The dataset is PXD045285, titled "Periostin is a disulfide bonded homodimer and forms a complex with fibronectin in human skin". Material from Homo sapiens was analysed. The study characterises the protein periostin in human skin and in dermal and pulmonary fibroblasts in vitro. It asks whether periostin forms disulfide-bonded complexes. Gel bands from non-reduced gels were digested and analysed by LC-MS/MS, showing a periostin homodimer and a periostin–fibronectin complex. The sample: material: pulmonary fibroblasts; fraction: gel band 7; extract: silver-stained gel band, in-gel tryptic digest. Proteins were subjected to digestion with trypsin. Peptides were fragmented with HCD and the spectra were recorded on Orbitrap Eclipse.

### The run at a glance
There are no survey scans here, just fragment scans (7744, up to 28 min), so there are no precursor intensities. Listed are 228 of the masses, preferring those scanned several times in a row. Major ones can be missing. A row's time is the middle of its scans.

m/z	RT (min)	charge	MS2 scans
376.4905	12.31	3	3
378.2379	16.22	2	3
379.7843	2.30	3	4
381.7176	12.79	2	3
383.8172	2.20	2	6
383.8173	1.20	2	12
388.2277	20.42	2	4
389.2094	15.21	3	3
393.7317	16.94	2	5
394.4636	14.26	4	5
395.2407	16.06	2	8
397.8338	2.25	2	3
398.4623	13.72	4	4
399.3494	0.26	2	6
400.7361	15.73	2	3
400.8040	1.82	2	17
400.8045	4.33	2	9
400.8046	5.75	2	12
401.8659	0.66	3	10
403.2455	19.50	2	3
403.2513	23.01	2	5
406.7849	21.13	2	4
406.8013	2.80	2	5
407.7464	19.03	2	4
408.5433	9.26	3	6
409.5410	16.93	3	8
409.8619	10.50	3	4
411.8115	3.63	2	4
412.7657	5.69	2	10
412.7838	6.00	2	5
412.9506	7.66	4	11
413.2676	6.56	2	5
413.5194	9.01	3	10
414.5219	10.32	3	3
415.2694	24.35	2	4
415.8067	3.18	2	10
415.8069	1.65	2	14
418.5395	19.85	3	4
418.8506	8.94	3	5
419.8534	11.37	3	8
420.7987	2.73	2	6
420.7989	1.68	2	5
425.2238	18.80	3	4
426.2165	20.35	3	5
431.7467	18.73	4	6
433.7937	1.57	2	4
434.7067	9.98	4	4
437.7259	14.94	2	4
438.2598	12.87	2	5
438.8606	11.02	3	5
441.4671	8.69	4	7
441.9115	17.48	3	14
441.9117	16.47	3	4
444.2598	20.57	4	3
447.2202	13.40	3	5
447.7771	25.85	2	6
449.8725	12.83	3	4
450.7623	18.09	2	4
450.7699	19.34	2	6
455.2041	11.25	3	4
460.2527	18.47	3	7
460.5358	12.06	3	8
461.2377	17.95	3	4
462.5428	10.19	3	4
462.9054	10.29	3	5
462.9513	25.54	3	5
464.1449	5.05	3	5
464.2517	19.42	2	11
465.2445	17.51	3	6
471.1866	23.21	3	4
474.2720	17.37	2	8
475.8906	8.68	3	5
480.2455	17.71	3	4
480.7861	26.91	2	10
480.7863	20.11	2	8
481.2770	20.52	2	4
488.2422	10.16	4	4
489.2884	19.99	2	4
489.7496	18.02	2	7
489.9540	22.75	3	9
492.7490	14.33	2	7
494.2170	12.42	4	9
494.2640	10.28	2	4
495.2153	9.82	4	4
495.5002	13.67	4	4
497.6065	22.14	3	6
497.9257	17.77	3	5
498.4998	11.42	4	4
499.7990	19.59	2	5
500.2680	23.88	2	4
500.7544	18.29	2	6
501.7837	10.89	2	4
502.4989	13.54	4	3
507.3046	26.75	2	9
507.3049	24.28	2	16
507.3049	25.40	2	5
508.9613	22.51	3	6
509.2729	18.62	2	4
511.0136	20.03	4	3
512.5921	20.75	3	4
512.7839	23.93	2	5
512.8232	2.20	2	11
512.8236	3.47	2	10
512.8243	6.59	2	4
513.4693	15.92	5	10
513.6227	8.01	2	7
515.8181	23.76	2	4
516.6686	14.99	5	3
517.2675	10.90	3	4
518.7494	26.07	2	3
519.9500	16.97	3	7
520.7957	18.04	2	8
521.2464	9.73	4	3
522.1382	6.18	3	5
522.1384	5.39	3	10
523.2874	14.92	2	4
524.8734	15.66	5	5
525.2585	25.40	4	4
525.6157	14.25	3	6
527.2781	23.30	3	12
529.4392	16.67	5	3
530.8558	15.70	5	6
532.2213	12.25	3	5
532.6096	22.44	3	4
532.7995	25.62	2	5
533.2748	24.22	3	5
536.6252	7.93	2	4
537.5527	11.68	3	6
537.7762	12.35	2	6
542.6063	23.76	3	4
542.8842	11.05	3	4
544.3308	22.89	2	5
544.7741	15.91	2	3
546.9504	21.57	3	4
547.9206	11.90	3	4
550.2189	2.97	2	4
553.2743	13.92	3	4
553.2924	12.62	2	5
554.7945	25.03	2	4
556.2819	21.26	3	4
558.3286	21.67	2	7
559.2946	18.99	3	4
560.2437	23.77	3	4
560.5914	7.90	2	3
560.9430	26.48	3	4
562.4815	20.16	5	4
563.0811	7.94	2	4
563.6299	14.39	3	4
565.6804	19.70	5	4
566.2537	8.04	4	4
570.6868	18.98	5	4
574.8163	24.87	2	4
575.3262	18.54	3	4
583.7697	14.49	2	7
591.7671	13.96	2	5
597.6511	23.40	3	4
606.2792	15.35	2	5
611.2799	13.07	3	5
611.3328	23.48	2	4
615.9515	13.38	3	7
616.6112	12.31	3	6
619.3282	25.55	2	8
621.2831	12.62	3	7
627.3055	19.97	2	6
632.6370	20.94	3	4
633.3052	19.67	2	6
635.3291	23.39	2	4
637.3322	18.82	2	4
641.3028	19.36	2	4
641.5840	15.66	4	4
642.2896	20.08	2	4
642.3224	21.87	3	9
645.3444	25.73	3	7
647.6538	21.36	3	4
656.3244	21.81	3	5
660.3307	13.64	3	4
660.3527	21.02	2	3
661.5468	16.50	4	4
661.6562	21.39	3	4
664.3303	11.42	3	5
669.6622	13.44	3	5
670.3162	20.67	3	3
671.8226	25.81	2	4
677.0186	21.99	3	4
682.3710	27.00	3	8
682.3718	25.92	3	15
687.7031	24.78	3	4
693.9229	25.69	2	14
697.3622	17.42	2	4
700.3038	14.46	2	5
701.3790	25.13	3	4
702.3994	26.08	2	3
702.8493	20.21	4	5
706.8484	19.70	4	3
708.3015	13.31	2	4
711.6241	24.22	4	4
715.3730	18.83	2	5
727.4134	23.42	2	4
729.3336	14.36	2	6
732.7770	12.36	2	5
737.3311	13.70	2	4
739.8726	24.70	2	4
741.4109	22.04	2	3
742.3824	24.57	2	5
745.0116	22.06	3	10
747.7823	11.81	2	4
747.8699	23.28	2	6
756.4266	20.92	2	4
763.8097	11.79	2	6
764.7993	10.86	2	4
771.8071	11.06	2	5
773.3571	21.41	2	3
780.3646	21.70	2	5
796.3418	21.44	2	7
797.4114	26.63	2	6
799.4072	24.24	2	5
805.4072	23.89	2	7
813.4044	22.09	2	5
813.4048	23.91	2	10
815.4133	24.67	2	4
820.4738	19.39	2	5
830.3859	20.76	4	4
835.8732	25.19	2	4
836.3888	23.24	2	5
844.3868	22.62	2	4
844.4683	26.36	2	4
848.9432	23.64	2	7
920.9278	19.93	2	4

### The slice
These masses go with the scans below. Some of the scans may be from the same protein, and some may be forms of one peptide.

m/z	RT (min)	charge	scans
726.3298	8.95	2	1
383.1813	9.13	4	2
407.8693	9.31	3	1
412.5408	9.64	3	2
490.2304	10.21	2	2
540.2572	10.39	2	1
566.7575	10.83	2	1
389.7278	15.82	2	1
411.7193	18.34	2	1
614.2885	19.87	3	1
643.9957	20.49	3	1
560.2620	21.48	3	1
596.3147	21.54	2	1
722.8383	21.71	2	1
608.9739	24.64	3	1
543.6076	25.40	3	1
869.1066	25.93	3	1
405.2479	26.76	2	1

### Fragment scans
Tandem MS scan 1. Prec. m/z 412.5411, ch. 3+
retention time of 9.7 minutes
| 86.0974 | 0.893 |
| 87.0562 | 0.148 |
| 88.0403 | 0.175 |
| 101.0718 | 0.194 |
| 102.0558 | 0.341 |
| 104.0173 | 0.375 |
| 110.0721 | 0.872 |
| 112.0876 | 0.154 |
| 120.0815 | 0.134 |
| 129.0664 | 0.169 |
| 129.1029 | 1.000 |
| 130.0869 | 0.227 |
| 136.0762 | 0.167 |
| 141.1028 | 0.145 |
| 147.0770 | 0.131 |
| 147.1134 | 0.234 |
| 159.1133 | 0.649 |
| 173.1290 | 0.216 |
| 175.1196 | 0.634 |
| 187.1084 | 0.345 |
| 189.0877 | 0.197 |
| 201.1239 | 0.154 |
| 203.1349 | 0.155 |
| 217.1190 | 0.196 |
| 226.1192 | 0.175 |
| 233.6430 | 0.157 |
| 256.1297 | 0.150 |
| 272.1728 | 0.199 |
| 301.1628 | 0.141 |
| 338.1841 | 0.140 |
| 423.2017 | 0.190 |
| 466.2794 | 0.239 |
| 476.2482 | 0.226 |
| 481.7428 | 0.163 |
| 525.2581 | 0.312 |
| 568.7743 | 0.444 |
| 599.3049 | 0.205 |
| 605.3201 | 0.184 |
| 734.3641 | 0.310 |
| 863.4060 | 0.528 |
Top candidate: VSSVEEC(+71.04)QKR - likely
From: Plasma kallikrein (KLKB1, P03952), if the peptide is right
Fragment matches: 101.0718: imm(Q), 102.0558: imm(E), 112.0876: imm(R-NH3), 159.1133: a2, 175.1196: y1, 187.1084: b2, 256.1297: b3-H2O, 423.2017: y6-H2O++, 481.7428: y7++, 525.2581: y8++, 568.7743: y9++, 605.3201: y4, 734.3641: y5, 863.4060: y6

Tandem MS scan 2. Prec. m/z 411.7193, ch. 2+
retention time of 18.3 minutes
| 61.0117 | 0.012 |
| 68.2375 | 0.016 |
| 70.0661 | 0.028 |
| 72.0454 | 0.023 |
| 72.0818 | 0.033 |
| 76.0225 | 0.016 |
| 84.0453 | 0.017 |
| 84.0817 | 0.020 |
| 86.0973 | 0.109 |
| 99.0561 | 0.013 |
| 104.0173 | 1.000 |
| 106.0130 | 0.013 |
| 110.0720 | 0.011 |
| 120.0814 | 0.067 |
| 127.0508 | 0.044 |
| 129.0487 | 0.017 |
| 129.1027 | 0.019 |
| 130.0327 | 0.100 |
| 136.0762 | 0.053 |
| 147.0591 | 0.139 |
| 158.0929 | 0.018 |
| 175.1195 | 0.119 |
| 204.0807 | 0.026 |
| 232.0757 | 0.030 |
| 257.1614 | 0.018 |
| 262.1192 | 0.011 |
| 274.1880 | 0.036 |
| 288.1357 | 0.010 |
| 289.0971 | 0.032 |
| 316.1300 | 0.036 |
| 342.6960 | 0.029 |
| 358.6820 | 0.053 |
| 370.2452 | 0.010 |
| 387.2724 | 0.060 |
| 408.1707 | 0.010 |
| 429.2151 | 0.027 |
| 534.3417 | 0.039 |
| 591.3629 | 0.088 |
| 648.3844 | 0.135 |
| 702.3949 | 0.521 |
Top candidate: C(+71.04)GGFLVR - probable
From: Cathepsin G (CTSG, P08311)
Fragment matches: 72.0818: imm(V), 86.0973: imm(L/I), 120.0814: imm(F), 147.0591: a1, 158.0929: y1-NH3, 175.1195: y1, 204.0807: a2, 232.0757: b2, 257.1614: y2-NH3, 262.1192: internal GGF, 274.1880: y2, 289.0971: b3, 370.2452: y3-NH3, 387.2724: y3, 534.3417: y4, 591.3629: y5, 648.3844: y6

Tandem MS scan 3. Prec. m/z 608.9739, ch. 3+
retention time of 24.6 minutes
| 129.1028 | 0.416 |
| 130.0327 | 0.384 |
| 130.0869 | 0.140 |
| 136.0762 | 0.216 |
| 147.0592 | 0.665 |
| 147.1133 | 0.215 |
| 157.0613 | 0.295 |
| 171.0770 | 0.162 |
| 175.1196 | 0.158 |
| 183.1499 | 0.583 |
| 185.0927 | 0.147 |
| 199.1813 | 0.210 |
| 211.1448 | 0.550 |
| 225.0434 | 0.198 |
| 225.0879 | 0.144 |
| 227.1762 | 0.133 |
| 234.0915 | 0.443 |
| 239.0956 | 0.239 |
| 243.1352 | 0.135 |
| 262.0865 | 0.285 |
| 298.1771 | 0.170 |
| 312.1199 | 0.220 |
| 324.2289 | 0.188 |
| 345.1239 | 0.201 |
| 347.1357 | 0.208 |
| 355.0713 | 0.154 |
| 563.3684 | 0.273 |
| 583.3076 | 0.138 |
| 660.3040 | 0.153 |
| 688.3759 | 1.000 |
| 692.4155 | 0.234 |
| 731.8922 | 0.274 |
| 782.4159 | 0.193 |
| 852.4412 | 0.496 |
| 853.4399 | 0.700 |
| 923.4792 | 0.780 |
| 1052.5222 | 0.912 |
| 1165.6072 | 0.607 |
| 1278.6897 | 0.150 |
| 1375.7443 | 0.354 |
Top candidate: C(+71.04)STSPLLEAC(+57.02)EFLRK - likely
From: Lactotransferrin (LTF, P02788), if the peptide is right
Fragment matches: 129.1028: y1-H2O, 130.0869: y1-NH3, 147.0592: a1, 147.1133: y1, 183.1499: internal PL-CO, 185.0927: internal SP, 199.1813: internal LL-CO, 211.1448: internal PL, 227.1762: internal LL, 234.0915: a2, 243.1352: internal LE, 262.0865: b2, 298.1771: internal SPL, 324.2289: internal PLL, 345.1239: b3-H2O, 563.3684: y4, 583.3076: y9++, 660.3040: b6, 688.3759: y11++, 692.4155: y5, 731.8922: y12++, 782.4159: y13++, 852.4412: y6, 923.4792: y7, 1052.5222: y8, 1165.6072: y9, 1278.6897: y10, 1375.7443: y11

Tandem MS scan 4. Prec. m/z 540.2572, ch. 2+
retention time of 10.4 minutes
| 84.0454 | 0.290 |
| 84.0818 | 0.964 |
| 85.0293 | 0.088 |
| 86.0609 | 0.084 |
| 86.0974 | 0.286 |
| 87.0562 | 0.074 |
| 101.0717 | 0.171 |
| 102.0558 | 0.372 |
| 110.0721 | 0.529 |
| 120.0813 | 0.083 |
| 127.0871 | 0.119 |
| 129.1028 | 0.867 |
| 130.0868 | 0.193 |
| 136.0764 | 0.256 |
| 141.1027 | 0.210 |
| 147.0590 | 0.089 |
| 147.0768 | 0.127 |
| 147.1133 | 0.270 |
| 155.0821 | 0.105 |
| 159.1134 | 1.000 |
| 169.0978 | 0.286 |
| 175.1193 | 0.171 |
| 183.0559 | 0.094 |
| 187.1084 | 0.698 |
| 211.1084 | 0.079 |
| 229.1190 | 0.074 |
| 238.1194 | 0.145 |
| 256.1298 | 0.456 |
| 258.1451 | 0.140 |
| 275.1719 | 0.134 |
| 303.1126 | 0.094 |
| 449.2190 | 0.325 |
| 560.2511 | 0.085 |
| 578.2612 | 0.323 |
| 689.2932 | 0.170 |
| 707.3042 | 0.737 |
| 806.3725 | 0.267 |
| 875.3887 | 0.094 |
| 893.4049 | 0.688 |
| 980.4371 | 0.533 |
Top candidate: VSSVEEC(+71.04)QK - probable
From: Plasma kallikrein (KLKB1, P03952)
Fragment matches: 84.0454: imm(E-H2O), 84.0818: imm(K-NH3), 101.0717: imm(Q), 102.0558: imm(E), 129.1028: y1-H2O, 130.0868: y1-NH3, 147.1133: y1, 159.1134: a2, 169.0978: b2-H2O, 187.1084: b2, 211.1084: internal VE-H2O, 229.1190: internal VE, 256.1298: b3-H2O, 258.1451: y2-NH3, 275.1719: y2, 303.1126: internal C(+71.04)Q, 449.2190: y3, 560.2511: y4-H2O, 578.2612: y4, 689.2932: y5-H2O, 707.3042: y5, 806.3725: y6, 875.3887: y7-H2O, 893.4049: y7, 980.4371: y8

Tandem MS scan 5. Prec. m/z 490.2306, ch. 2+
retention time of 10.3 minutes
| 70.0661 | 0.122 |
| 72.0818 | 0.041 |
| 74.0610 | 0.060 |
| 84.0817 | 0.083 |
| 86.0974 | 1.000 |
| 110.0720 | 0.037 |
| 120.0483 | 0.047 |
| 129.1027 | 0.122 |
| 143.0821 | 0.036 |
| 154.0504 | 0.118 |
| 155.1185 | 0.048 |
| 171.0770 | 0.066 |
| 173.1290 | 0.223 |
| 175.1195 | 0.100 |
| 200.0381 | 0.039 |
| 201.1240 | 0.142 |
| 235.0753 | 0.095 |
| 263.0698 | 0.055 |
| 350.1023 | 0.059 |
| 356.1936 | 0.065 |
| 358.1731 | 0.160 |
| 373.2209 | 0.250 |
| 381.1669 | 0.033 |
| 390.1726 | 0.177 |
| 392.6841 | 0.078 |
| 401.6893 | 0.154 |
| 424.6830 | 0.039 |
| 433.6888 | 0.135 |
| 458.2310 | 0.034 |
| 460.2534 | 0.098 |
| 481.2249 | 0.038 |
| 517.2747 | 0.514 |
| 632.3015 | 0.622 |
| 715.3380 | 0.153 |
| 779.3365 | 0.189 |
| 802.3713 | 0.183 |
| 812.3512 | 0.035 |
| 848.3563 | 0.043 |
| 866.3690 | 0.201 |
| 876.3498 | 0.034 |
Top candidate: LSM(+15.99)DGSPTR - confident
From: Plasma kallikrein (KLKB1, P03952)
Fragment matches: 70.0661: imm(P), 74.0610: imm(T), 86.0974: imm(L/I), 173.1290: a2, 175.1195: y1, 201.1240: b2, 235.0753: internal SM(+15.99), 263.0698: internal M(+15.99)D, 350.1023: internal SM(+15.99)D, 356.1936: y3-NH3, 358.1731: y7-CH4SO++, 373.2209: y3, 381.1669: y7-H2O++, 390.1726: y7++, 401.6893: y8-CH4SO++, 424.6830: y8-H2O++, 433.6888: y8++, 458.2310: precursor-CH4SO++, 460.2534: y4, 481.2249: precursor-H2O++, 517.2747: y5, 632.3015: y6, 715.3380: y7-CH4SO, 779.3365: y7, 802.3713: y8-CH4SO, 848.3563: y8-H2O, 866.3690: y8

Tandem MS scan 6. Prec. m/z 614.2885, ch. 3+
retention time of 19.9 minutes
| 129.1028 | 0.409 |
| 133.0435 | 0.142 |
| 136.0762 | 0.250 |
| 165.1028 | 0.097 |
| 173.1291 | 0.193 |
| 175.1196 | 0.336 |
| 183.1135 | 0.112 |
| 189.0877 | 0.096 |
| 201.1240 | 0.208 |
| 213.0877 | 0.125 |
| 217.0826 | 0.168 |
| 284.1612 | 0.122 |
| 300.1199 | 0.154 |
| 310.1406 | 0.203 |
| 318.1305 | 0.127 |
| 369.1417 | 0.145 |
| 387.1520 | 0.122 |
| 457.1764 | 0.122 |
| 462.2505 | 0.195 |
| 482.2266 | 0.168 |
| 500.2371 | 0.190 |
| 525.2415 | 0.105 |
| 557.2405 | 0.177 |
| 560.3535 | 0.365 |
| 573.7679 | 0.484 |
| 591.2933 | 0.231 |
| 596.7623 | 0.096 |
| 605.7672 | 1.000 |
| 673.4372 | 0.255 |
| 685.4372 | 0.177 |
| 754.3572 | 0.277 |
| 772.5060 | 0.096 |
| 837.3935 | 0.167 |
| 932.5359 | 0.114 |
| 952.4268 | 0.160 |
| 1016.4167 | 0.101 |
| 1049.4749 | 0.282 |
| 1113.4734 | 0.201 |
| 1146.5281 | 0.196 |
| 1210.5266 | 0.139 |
Top candidate: ISETSLPPDM(+15.99)YEC(+71.04)LR - likely
From: Lumican (LUM, P51884), if the peptide is right
Fragment matches: 136.0762: imm(Y), 173.1291: a2, 175.1196: y1, 183.1135: b2-H2O, 189.0877: internal TS, 201.1240: b2, 213.0877: internal PD, 217.0826: internal SE, 300.1199: internal SET-H2O, 310.1406: internal PPD, 318.1305: internal SET, 457.1764: internal PPDM(+15.99), 462.2505: y3, 500.2371: b5-H2O, 525.2415: y8-CH4SO++, 557.2405: y8++, 573.7679: y9-CH4SO++, 591.2933: y4, 596.7623: y9-H2O++, 605.7672: y9++, 754.3572: y5, 837.3935: y6-CH4SO, 952.4268: y7-CH4SO, 1016.4167: y7, 1049.4749: y8-CH4SO, 1113.4734: y8, 1146.5281: y9-CH4SO, 1210.5266: y9

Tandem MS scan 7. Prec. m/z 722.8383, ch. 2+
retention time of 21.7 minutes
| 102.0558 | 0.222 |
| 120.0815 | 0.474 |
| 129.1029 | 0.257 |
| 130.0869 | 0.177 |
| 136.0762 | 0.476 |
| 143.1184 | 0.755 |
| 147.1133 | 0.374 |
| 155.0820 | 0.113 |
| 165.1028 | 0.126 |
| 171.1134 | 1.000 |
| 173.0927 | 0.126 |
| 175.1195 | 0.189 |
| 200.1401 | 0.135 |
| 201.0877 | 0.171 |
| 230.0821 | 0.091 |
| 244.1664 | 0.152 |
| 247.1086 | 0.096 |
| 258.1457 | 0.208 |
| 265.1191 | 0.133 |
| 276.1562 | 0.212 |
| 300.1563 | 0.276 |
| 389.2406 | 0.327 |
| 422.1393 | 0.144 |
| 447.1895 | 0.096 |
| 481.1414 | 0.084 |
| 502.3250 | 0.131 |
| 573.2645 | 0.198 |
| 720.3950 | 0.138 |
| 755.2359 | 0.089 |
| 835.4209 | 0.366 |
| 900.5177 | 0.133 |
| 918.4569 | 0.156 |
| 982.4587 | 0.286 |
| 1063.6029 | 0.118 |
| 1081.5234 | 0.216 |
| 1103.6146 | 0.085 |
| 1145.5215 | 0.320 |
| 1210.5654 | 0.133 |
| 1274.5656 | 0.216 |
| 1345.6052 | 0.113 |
Top candidate: VAEYM(+15.99)DW(+31.99)ILEK - probable
From: Plasma kallikrein (KLKB1, P03952)
Fragment matches: 102.0558: imm(E), 129.1029: y1-H2O, 130.0869: y1-NH3, 136.0762: imm(Y), 143.1184: a2, 147.1133: y1, 171.1134: b2, 173.0927: internal AE-CO, 201.0877: internal AE, 258.1457: y2-H2O, 276.1562: y2, 300.1563: b3, 389.2406: y3, 447.1895: internal DW(+31.99)I, 481.1414: internal M(+15.99)DW(+31.99), 502.3250: y4, 573.2645: y8++, 720.3950: y5, 835.4209: y6, 918.4569: y7-CH4SO, 982.4587: y7, 1081.5234: y8-CH4SO, 1145.5215: y8, 1210.5654: y9-CH4SO, 1274.5656: y9, 1345.6052: y10

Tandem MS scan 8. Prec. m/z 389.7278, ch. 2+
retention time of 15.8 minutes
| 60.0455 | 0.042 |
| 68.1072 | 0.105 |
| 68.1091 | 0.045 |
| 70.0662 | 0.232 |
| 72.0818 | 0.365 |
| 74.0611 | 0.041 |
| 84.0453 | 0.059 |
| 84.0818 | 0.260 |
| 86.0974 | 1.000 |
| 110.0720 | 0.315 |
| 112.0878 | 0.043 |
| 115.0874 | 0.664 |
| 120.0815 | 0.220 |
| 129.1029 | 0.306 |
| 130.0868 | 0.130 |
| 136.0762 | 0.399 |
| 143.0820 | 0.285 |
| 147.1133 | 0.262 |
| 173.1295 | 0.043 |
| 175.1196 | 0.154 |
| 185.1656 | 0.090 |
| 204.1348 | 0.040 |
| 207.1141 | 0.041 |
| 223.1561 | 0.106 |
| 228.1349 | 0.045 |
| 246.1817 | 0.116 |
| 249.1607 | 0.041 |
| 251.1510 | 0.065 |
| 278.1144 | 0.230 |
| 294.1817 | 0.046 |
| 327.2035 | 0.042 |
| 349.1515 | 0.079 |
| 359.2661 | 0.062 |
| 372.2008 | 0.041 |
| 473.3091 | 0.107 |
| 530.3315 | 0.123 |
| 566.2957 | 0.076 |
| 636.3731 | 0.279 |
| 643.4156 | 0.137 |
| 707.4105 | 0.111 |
Top candidate: AAYNLVK - confident
From: ATP-dependent 6-phosphofructokinase, muscle type (PFKM, P08237)
Fragment matches: 72.0818: imm(V), 84.0818: imm(K-NH3), 86.0974: imm(L/I), 115.0874: a2, 129.1029: y1-H2O, 130.0868: y1-NH3, 136.0762: imm(Y), 143.0820: b2, 147.1133: y1, 228.1349: internal NL, 246.1817: y2, 278.1144: internal YN, 327.2035: internal NLV, 349.1515: internal AYN, 359.2661: y3, 473.3091: y4, 636.3731: y5, 707.4105: y6

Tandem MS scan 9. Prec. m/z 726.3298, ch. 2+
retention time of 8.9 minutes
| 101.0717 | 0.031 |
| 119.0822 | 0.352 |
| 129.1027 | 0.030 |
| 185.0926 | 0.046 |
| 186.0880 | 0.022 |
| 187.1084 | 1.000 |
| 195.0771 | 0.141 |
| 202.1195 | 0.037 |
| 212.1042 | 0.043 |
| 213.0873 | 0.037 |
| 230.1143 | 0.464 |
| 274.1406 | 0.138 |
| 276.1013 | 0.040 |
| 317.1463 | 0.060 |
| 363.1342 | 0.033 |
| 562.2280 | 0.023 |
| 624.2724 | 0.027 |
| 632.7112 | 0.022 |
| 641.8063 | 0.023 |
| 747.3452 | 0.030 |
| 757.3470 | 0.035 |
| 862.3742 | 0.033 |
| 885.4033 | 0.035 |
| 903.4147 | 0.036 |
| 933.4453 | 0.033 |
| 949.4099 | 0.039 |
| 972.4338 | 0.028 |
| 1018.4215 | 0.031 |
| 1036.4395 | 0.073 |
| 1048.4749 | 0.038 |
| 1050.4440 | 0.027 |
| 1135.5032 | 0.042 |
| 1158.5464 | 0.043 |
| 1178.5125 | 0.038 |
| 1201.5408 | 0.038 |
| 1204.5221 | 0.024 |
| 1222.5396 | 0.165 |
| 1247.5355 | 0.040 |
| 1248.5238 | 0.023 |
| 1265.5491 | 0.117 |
Top candidate: TQSSDGKAQM(+15.99)QSPA - confident
From: Plasma kallikrein (KLKB1, P03952)
Fragment matches: 101.0717: imm(Q), 185.0926: internal SP, 187.1084: y2, 202.1195: a2, 212.1042: b2-H2O, 213.0873: b2-NH3, 230.1143: b2, 274.1406: y3, 276.1013: internal QM(+15.99), 317.1463: b3, 363.1342: internal M(+15.99)QS, 624.2724: b12-H2O++, 757.3470: b8-H2O, 885.4033: b9-H2O, 903.4147: b9, 933.4453: y9, 1048.4749: y10, 1135.5032: y11, 1158.5464: y12-CH4SO, 1178.5125: b11, 1201.5408: b12-CH4SO, 1204.5221: y12-H2O, 1222.5396: y12, 1247.5355: b12-H2O, 1248.5238: b12-NH3, 1265.5491: b12

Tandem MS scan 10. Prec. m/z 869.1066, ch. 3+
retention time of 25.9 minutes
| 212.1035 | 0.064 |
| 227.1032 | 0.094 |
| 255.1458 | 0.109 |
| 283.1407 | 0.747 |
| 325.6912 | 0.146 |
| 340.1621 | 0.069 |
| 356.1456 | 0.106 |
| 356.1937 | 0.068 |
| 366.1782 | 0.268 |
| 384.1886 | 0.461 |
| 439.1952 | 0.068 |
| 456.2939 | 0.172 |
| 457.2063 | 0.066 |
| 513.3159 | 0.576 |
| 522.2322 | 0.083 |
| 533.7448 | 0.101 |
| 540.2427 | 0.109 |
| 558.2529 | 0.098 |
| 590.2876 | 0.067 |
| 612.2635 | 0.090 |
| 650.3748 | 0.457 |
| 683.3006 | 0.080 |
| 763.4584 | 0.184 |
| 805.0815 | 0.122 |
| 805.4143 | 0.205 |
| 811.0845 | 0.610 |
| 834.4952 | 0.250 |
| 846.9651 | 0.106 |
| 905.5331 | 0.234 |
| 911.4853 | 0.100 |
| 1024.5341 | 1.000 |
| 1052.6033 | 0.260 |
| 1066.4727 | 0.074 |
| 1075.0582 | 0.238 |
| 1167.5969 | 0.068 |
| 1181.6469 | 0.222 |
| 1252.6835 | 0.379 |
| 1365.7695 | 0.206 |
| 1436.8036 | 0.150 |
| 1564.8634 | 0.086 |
Top candidate: SSPGQTPEEGAQALAEFAALHGPALR - confident
From: Tubulin--tyrosine ligase-like protein 12 (TTLL12, Q14166)
Fragment matches: 227.1032: internal PE, 283.1407: internal PGQ, 325.6912: y6++, 356.1456: internal PEE, 384.1886: internal PGQT, 439.1952: b5-H2O, 456.2939: y4, 457.2063: b5, 513.3159: y5, 540.2427: b6-H2O, 558.2529: b6, 612.2635: internal PEEGAQ, 650.3748: y6, 763.4584: y7, 811.0845: y24+++, 834.4952: y8, 846.9651: y17++, 905.5331: y9, 911.4853: y18++, 1024.5341: y20++, 1052.6033: y10, 1075.0582: y21++, 1167.5969: y23++, 1181.6469: y11, 1252.6835: y12, 1365.7695: y13, 1436.8036: y14, 1564.8634: y15

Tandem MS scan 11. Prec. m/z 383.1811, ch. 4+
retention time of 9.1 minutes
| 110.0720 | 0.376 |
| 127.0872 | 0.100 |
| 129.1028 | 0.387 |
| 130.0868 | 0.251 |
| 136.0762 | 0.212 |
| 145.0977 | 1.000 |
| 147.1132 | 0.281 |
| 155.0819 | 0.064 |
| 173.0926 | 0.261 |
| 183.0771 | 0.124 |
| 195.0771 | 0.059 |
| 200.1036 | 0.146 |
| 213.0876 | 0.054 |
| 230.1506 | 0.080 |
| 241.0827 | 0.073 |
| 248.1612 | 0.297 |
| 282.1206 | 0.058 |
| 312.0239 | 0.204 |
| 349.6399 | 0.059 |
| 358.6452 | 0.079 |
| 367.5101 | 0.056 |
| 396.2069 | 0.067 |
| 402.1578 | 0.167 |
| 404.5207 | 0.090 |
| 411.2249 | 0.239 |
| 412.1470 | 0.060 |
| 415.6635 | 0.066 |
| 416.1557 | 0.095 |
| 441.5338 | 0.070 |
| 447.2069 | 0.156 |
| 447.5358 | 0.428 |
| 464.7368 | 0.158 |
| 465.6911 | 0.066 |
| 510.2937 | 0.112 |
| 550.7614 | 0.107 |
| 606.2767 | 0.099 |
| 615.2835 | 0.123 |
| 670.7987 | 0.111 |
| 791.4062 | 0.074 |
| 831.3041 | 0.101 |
Top candidate: TAQEGDHGSHVYTK - confident
From: Alpha-2-macroglobulin (A2M, P01023)
Fragment matches: 110.0720: imm(H), 129.1028: y1-H2O, 130.0868: y1-NH3, 136.0762: imm(Y), 145.0977: a2, 147.1132: y1, 155.0819: b2-H2O, 173.0926: b2, 200.1036: internal AQ, 230.1506: y2-H2O, 248.1612: y2, 282.1206: internal HGS, 367.5101: y10+++, 396.2069: y7++, 411.2249: y3, 464.7368: y8++, 510.2937: y4, 550.7614: y10++, 606.2767: y11-H2O++, 615.2835: y11++, 670.7987: y12-NH3++, 791.4062: y7

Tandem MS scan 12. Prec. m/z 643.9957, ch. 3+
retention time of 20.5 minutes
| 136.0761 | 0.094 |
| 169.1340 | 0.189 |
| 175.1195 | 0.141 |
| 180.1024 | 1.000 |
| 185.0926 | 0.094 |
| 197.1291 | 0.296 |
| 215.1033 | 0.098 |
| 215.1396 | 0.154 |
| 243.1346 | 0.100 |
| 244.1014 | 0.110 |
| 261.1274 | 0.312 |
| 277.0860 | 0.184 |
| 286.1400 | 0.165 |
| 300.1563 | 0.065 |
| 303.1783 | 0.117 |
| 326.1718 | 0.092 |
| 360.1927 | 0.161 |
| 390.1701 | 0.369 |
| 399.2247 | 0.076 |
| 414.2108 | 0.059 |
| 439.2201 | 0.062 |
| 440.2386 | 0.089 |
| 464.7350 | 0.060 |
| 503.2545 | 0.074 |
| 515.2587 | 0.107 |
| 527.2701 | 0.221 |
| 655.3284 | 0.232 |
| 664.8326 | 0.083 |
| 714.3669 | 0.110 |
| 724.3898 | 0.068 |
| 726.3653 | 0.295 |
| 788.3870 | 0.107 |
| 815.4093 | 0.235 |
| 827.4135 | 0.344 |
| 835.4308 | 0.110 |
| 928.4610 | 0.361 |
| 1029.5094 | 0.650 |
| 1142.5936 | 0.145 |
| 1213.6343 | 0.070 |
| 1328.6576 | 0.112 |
Top candidate: IM(+15.99)EIVDAITTTAQSHQR - confident
From: ATP-dependent 6-phosphofructokinase, muscle type (PFKM, P08237)
Fragment matches: 175.1195: y1, 197.1291: b2-CH4SO, 215.1033: internal VD, 215.1396: internal IT, 243.1346: internal EI, 261.1274: b2, 277.0860: internal M(+15.99)E, 286.1400: internal VDA, 300.1563: internal DAI, 303.1783: y2, 326.1718: b3-CH4SO, 390.1701: b3, 399.2247: internal IVDA, 414.2108: y7++, 440.2386: y3, 464.7350: y8++, 503.2545: b4, 515.2587: y9++, 527.2701: y4, 655.3284: y5, 664.8326: y12++, 714.3669: y13++, 724.3898: b7-CH4SO, 726.3653: y6, 788.3870: b7, 827.4135: y7, 835.4308: y15++, 928.4610: y8, 1029.5094: y9, 1142.5936: y10, 1213.6343: y11, 1328.6576: y12

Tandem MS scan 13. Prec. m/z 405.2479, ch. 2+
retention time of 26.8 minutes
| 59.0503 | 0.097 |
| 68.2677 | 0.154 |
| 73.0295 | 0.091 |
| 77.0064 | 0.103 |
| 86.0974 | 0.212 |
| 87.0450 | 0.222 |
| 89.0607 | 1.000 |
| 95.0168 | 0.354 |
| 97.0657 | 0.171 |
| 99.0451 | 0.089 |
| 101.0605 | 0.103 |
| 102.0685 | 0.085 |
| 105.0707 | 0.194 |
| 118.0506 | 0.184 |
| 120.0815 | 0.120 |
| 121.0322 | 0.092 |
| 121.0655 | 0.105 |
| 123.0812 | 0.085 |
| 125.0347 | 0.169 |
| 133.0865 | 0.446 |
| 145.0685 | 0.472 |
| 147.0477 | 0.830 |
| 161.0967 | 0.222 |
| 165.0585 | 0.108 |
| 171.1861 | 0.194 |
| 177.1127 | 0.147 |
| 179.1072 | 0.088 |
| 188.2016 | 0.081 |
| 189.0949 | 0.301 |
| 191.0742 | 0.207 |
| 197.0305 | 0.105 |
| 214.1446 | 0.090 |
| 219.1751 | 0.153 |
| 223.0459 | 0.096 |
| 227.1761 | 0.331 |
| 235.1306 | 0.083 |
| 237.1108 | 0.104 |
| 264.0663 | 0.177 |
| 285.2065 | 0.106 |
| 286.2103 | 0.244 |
Top candidate: unknown

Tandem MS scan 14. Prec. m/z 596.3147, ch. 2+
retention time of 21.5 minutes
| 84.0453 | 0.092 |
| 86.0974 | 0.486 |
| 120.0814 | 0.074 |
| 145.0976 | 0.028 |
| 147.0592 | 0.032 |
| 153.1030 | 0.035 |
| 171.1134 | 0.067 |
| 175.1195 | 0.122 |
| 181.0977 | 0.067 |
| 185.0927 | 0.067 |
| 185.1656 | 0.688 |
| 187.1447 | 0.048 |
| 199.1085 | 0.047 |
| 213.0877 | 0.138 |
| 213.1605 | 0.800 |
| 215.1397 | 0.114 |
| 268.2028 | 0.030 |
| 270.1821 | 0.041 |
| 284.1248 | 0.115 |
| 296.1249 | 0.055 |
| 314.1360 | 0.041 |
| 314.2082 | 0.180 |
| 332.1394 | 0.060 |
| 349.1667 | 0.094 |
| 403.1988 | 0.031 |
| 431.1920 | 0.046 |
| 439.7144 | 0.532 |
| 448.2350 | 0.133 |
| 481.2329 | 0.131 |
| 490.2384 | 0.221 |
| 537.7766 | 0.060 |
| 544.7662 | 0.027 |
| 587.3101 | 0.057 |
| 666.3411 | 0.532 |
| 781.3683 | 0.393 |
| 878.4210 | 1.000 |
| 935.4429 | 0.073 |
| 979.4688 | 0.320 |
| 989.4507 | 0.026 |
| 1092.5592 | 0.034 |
Top candidate: VLTPDAFVC(+71.04)R - probable
From: Plasma kallikrein (KLKB1, P03952)
Fragment matches: 86.0974: imm(L/I), 120.0814: imm(F), 171.1134: internal TP-CO, 175.1195: y1, 181.0977: internal TP-H2O, 185.0927: internal PD-CO, 185.1656: a2, 187.1447: internal LT-CO, 199.1085: internal TP, 213.0877: internal PD, 213.1605: b2, 215.1397: internal LT, 284.1248: internal PDA, 296.1249: internal TPD-H2O, 314.1360: internal TPD, 314.2082: b3, 332.1394: y2-NH3, 349.1667: y2, 431.1920: internal PDAF, 439.7144: y7++, 448.2350: y3, 481.2329: y8-H2O++, 490.2384: y8++, 537.7766: y9-H2O++, 587.3101: precursor-H2O++, 666.3411: y5, 781.3683: y6, 878.4210: y7, 979.4688: y8, 1092.5592: y9

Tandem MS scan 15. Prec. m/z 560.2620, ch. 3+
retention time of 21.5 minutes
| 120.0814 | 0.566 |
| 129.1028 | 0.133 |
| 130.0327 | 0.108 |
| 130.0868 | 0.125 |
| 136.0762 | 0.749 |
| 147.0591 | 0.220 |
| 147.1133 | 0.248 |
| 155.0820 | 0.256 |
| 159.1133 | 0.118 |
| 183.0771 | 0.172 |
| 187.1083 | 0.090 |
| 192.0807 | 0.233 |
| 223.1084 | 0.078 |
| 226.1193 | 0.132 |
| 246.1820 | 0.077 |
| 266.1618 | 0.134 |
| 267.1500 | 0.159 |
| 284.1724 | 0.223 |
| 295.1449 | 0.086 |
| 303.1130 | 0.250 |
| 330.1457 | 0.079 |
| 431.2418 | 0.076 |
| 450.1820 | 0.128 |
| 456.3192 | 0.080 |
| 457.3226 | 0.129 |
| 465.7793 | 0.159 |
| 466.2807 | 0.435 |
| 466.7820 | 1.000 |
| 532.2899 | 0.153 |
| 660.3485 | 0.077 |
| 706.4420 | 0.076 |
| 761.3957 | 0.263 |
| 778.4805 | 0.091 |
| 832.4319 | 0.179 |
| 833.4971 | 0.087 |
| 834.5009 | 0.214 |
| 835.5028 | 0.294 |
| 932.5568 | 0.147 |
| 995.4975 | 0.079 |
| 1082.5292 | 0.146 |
Top candidate: C(+71.04)QFFSYATQTFHK - likely
From: Plasma kallikrein (KLKB1, P03952), if the peptide is right
Fragment matches: 120.0814: imm(F), 129.1028: y1-H2O, 130.0868: y1-NH3, 136.0762: imm(Y), 147.0591: a1, 147.1133: y1, 266.1618: y2-H2O, 267.1500: internal FF-CO, 284.1724: y2, 295.1449: internal FF, 303.1130: b2, 431.2418: y3, 450.1820: b3, 532.2899: y4, 660.3485: y5, 761.3957: y6, 832.4319: y7, 995.4975: y8, 1082.5292: y9

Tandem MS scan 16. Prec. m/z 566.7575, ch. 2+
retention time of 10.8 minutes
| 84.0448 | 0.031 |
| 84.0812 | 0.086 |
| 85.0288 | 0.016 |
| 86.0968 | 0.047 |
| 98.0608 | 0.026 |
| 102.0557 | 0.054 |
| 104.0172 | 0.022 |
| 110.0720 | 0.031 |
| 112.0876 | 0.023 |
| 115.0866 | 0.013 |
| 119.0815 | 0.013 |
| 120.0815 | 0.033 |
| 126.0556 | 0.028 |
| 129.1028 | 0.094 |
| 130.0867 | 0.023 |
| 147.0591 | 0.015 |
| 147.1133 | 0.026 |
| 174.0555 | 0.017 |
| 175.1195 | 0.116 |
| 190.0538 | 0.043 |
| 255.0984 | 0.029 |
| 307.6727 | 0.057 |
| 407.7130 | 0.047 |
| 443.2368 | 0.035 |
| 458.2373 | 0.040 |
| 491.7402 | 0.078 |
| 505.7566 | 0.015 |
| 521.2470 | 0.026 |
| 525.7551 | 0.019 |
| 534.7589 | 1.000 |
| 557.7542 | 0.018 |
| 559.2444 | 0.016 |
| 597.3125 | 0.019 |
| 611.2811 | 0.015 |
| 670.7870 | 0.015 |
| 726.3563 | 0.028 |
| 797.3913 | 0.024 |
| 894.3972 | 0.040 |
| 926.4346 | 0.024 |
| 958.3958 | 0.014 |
Top candidate: (+42.01)-M(+15.99)EAERGPER - confident
From: Tubulin--tyrosine ligase-like protein 12 (TTLL12, Q14166)
Fragment matches: 84.0448: imm(E-H2O), 102.0557: imm(E), 112.0876: imm(R-NH3), 175.1195: y1, 190.0538: b1, 255.0984: b2-CH4SO, 307.6727: y5++, 407.7130: y7++, 458.2373: y4, 534.7589: precursor-CH4SO++, 557.7542: precursor-H2O++, 597.3125: y5-NH3, 611.2811: b5-CH4SO, 726.3563: y6-NH3, 797.3913: y7-NH3, 894.3972: b8-CH4SO, 926.4346: y8-NH3, 958.3958: b8

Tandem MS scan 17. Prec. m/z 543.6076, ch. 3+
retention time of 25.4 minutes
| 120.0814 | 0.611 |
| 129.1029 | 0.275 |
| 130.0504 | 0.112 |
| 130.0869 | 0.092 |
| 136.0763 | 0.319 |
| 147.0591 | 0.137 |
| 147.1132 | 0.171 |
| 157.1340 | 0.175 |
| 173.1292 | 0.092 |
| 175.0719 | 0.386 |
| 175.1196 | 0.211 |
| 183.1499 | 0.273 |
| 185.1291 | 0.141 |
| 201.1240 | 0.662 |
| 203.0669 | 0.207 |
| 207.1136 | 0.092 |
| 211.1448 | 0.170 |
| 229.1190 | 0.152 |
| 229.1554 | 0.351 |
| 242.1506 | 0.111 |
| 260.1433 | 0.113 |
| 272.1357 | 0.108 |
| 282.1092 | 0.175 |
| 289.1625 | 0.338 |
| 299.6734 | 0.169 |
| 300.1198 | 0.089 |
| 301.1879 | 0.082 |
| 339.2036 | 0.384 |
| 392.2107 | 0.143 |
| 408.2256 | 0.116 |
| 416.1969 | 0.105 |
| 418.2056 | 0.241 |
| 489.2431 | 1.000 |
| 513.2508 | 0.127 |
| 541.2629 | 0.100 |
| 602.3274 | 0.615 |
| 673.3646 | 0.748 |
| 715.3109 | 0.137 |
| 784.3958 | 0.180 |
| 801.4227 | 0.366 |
Top candidate: DSPIQC(+71.04)IQAIAENR - probable
From: Lactotransferrin (LTF, P02788)
Fragment matches: 157.1340: internal AI-CO, 175.0719: a2, 175.1196: y1, 183.1499: internal PI-CO, 185.1291: internal AI, 203.0669: b2, 211.1448: internal PI, 242.1506: internal IQ, 272.1357: y2-NH3, 282.1092: b3-H2O, 289.1625: y2, 300.1198: b3, 339.2036: internal PIQ, 392.2107: y7-H2O++, 416.1969: internal IQC(+71.04), 418.2056: y3, 489.2431: y4, 513.2508: internal PIQC(+71.04), 541.2629: b5, 602.3274: y5, 673.3646: y6, 715.3109: b6, 784.3958: y7-NH3, 801.4227: y7

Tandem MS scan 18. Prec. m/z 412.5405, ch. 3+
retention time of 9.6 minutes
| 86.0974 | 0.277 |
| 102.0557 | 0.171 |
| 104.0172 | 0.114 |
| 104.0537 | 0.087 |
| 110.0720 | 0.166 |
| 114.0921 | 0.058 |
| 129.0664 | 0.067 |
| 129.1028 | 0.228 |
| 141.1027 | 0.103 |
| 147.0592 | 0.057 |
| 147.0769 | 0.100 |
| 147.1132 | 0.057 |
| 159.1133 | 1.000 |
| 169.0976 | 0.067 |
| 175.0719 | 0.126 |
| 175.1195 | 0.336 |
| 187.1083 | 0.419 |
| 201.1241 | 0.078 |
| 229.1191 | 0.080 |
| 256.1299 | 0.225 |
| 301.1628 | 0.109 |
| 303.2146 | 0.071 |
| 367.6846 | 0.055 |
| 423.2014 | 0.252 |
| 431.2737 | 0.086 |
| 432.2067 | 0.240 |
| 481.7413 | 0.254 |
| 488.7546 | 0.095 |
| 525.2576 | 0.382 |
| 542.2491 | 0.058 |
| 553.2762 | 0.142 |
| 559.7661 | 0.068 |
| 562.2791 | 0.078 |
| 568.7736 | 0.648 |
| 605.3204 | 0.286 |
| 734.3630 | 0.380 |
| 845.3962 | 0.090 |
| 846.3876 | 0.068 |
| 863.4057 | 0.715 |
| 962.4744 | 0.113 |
Against scan 4, this peptide measures about 156.10 Da heavier. Recurring here: scan 4's b2. Shifted by that mass: scan 4's y1 to 303.2146 (y2 here), y2 to 431.2737 (y3 here), y3 to 605.3204 (y4 here), y4 to 734.3630 (y5 here), y5 to 863.4057 (y6 here).
Top candidate: VSSVEEC(+71.04)QKR - probable
From: Plasma kallikrein (KLKB1, P03952)
Fragment matches: 102.0557: imm(E), 147.0769: internal SS-CO, 159.1133: a2, 169.0976: b2-H2O, 175.0719: internal SS, 175.1195: y1, 187.1083: b2, 201.1241: internal VE-CO, 229.1191: internal VE, 256.1299: b3-H2O, 303.2146: y2, 367.6846: y5++, 423.2014: y6-H2O++, 431.2737: y3, 432.2067: y6++, 481.7413: y7++, 525.2576: y8++, 559.7661: y9-H2O++, 568.7736: y9++, 605.3204: y4, 734.3630: y5, 845.3962: y6-H2O, 846.3876: y6-NH3, 863.4057: y6, 962.4744: y7

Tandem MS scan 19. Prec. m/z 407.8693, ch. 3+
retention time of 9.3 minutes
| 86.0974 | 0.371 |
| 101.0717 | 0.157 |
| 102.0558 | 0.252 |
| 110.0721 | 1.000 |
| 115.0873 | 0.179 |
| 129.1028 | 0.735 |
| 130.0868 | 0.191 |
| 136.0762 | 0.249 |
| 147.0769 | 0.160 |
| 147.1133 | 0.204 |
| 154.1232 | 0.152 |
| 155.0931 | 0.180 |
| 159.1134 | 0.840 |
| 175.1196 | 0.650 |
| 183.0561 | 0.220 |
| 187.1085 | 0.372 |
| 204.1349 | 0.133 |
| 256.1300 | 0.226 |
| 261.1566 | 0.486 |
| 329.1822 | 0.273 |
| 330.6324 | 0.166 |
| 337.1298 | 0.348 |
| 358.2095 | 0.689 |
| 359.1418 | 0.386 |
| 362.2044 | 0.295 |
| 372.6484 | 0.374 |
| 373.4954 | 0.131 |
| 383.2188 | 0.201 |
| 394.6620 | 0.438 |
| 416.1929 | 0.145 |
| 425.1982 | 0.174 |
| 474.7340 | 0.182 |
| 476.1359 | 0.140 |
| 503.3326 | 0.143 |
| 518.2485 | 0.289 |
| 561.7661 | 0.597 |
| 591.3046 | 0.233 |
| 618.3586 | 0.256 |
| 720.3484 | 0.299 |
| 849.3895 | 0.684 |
Relative to scan 18, this peptide measures about 14.01 Da lighter. The peaks in common include scan 18's b2 and y1. Shifted by that mass, divided by the ion's charge: scan 18's y4 to 591.3046, y5 to 720.3484, y6 to 849.3895, y6++ to 425.1982, y7++ to 474.7340.
Top candidate: VSSVEEC(+57.02)QKR - confident
From: Plasma kallikrein (KLKB1, P03952)
Fragment matches: 101.0717: imm(Q), 102.0558: imm(E), 159.1134: a2, 175.1196: y1, 187.1085: b2, 256.1300: b3-H2O, 416.1929: y6-H2O++, 425.1982: y6++, 474.7340: y7++, 518.2485: y8++, 561.7661: y9++, 591.3046: y4, 720.3484: y5, 849.3895: y6

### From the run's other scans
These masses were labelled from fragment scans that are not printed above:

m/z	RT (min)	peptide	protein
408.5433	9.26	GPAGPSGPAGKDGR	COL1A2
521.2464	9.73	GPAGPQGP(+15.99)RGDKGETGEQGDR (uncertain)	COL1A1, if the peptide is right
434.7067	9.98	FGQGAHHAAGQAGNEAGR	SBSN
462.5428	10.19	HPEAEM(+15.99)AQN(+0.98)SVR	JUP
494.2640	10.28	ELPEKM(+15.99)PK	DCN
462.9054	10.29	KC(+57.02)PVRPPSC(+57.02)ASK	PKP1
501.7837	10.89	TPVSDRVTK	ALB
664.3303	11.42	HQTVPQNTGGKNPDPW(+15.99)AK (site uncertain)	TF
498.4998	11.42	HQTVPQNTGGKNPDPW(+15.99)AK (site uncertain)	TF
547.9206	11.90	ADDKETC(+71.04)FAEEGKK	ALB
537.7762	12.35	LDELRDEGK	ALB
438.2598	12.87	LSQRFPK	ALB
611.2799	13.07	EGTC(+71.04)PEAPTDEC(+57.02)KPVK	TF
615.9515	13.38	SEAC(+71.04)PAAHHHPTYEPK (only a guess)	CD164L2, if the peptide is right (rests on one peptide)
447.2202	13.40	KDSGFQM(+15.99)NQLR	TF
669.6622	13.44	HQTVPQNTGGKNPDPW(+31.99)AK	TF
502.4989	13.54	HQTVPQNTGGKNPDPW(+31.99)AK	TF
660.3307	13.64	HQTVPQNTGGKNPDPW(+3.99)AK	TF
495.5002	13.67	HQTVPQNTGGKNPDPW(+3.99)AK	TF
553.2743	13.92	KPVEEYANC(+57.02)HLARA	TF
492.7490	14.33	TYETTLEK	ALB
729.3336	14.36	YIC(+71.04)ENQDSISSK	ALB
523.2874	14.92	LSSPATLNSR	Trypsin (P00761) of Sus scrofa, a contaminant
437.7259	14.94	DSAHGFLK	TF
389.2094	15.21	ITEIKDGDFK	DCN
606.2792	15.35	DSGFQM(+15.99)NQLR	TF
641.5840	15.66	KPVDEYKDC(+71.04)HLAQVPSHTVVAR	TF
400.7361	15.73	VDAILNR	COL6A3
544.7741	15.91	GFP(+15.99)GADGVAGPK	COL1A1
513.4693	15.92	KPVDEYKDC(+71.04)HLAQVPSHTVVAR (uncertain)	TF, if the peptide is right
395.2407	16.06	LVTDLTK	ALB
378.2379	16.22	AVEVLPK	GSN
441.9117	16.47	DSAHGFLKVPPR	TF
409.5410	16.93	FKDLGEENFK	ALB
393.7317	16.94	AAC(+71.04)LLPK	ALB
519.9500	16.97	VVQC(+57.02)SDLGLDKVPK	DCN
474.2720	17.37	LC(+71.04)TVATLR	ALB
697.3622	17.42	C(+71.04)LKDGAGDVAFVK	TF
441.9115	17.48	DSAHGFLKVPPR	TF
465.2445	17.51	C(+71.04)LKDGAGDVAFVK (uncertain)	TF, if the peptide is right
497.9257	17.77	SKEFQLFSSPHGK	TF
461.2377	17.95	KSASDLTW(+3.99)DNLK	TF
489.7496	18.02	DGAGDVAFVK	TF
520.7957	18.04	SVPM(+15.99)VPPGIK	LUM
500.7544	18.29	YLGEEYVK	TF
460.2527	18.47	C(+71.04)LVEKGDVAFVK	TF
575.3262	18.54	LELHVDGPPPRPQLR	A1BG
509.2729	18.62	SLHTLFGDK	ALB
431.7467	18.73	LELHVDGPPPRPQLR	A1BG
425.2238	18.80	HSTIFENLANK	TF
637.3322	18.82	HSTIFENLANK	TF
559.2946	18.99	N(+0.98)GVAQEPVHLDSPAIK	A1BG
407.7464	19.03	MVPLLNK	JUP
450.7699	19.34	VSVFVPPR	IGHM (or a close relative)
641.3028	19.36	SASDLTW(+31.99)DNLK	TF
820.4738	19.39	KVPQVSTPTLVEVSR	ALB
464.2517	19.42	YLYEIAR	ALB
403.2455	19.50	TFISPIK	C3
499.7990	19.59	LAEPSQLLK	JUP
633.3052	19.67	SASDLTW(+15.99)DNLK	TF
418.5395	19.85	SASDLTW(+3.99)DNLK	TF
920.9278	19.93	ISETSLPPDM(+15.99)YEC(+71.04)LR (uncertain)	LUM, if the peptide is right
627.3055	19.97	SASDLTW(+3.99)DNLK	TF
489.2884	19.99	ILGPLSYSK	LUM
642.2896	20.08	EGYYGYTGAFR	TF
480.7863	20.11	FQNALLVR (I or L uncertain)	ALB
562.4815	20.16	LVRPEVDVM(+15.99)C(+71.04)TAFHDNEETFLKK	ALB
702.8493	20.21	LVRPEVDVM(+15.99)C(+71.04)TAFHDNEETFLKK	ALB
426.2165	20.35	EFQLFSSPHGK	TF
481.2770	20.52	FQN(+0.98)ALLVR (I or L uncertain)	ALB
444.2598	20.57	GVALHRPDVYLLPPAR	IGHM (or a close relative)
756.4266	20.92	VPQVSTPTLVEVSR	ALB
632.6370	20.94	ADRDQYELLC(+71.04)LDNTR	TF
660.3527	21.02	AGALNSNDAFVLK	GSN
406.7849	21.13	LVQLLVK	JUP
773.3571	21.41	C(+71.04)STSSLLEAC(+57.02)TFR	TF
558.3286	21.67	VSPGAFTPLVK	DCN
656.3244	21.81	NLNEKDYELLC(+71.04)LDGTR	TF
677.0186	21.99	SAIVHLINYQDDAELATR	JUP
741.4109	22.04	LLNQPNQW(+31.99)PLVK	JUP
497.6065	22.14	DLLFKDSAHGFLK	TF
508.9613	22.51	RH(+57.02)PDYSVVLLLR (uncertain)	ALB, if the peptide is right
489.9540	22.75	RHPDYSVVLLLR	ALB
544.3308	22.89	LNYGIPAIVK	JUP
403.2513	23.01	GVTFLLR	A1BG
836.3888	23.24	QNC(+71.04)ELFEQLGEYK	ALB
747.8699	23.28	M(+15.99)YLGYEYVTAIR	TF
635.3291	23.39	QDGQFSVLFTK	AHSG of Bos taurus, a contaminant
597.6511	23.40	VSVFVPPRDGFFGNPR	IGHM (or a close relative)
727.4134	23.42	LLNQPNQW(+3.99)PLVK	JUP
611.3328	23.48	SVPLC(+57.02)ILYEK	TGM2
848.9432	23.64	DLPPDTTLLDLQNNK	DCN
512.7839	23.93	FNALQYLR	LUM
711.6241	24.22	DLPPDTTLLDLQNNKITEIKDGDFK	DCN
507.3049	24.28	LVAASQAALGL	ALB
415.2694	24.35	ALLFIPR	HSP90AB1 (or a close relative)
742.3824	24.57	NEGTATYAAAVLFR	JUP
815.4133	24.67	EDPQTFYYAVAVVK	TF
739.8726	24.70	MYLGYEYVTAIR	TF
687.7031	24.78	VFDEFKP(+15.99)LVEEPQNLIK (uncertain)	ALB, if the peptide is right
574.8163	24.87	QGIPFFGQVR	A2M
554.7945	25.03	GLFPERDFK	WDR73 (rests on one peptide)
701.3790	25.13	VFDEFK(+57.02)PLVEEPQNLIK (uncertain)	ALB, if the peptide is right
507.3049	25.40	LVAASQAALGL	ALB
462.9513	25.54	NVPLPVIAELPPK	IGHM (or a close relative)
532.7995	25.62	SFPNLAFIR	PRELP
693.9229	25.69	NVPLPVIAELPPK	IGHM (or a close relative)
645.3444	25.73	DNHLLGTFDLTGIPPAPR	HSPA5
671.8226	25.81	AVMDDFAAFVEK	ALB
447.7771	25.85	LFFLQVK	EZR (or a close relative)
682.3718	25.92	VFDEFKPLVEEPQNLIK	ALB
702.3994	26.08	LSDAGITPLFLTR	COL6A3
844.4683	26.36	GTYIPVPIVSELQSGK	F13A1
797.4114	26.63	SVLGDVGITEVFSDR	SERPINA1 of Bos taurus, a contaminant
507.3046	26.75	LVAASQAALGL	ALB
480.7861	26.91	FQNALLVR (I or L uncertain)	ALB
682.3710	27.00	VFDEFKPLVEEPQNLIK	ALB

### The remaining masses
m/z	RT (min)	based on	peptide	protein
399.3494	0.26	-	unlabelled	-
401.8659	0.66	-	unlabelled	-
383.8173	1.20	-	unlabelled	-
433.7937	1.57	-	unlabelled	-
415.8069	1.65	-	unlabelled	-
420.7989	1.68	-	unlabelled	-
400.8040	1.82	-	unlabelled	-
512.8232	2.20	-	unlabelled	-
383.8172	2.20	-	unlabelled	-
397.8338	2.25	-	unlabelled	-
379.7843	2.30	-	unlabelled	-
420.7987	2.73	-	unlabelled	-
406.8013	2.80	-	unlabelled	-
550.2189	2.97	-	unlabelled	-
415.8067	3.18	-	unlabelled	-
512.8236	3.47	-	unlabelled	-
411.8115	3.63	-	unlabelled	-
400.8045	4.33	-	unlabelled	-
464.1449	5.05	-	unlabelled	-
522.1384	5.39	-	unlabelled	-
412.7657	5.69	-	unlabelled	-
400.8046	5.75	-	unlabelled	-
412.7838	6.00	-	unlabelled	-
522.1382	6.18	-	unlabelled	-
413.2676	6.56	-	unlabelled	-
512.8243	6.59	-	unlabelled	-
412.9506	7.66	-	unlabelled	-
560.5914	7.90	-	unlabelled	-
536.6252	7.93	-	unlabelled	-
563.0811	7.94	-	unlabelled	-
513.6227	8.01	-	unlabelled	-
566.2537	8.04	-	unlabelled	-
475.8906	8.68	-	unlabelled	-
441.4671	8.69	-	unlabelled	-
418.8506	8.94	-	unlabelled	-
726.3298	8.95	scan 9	TQSSDGKAQM(+15.99)QSPA	KLKB1
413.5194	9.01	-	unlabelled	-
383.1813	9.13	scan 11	TAQEGDHGSHVYTK	A2M
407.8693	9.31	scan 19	VSSVEEC(+57.02)QKR	KLKB1
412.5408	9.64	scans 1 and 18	VSSVEEC(+71.04)QKR	KLKB1
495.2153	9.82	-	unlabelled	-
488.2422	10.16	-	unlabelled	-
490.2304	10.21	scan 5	LSM(+15.99)DGSPTR	KLKB1
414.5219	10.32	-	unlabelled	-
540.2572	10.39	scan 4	VSSVEEC(+71.04)QK	KLKB1
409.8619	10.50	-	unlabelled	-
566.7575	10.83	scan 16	(+42.01)-M(+15.99)EAERGPER	TTLL12
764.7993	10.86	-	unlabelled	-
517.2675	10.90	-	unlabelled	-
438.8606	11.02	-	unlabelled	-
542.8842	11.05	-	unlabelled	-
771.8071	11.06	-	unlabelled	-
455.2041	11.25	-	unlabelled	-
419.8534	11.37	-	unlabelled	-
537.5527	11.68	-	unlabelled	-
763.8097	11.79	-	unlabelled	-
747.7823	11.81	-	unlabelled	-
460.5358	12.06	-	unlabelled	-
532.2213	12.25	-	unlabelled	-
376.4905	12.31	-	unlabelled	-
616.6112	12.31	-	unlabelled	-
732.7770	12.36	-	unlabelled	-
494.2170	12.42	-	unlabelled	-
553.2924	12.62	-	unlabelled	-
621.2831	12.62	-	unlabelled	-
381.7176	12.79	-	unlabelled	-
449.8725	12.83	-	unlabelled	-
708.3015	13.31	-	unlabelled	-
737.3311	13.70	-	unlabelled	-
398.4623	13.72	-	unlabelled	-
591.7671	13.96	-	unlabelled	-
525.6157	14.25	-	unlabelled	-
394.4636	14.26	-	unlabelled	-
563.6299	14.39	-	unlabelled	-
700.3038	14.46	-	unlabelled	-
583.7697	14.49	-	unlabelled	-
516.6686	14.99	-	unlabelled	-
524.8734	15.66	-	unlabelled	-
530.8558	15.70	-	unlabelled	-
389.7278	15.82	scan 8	AAYNLVK	PFKM
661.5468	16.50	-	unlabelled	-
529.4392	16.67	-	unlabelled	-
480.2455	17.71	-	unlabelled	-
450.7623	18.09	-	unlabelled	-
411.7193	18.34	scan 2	C(+71.04)GGFLVR	CTSG
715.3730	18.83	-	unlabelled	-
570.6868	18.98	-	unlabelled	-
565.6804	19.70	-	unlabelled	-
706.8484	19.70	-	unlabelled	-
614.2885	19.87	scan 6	ISETSLPPDM(+15.99)YEC(+71.04)LR (uncertain)	LUM, if the peptide is right
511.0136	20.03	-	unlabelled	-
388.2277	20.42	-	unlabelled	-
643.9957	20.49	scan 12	IM(+15.99)EIVDAITTTAQSHQR	PFKM
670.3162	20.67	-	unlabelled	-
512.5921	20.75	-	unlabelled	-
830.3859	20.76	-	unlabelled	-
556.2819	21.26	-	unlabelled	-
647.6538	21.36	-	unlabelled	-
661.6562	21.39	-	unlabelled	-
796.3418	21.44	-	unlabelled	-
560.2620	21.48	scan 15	C(+71.04)QFFSYATQTFHK (uncertain)	KLKB1, if the peptide is right
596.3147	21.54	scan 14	VLTPDAFVC(+71.04)R	KLKB1
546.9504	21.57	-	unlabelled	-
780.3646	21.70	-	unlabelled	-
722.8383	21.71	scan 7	VAEYM(+15.99)DW(+31.99)ILEK	KLKB1
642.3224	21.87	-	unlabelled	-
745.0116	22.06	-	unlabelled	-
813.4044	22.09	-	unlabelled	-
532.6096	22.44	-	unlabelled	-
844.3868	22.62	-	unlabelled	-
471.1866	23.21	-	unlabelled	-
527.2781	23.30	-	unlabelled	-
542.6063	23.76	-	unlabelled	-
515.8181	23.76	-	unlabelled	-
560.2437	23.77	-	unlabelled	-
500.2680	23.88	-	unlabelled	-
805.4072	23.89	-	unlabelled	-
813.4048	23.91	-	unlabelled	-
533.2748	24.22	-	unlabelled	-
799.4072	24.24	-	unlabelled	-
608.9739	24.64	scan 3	C(+71.04)STSPLLEAC(+57.02)EFLRK (uncertain)	LTF, if the peptide is right
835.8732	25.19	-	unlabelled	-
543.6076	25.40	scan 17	DSPIQC(+71.04)IQAIAENR	LTF
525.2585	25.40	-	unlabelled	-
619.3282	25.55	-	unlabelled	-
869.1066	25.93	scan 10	SSPGQTPEEGAQALAEFAALHGPALR	TTLL12
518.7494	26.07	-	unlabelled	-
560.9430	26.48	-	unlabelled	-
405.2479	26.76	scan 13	unlabelled	-

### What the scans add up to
- Scans 4, 5, 7, 9, 14, 18 and 19: 6 peptides of Plasma kallikrein (KLKB1, P03952). These scans cover residues 131-140, 219-228, 351-359 and 614-638 of its 638 residues. Scans 1 and 15 may belong here too.
- Scans 8 and 12: 2 peptides of ATP-dependent 6-phosphofructokinase, muscle type (PFKM, P08237). These scans cover residues 101-107 and 185-201 of its 780 residues.
- Scans 10 and 16: 2 peptides of Tubulin--tyrosine ligase-like protein 12 (TTLL12, Q14166). These scans cover residues 1-9 and 15-40 of its 644 residues.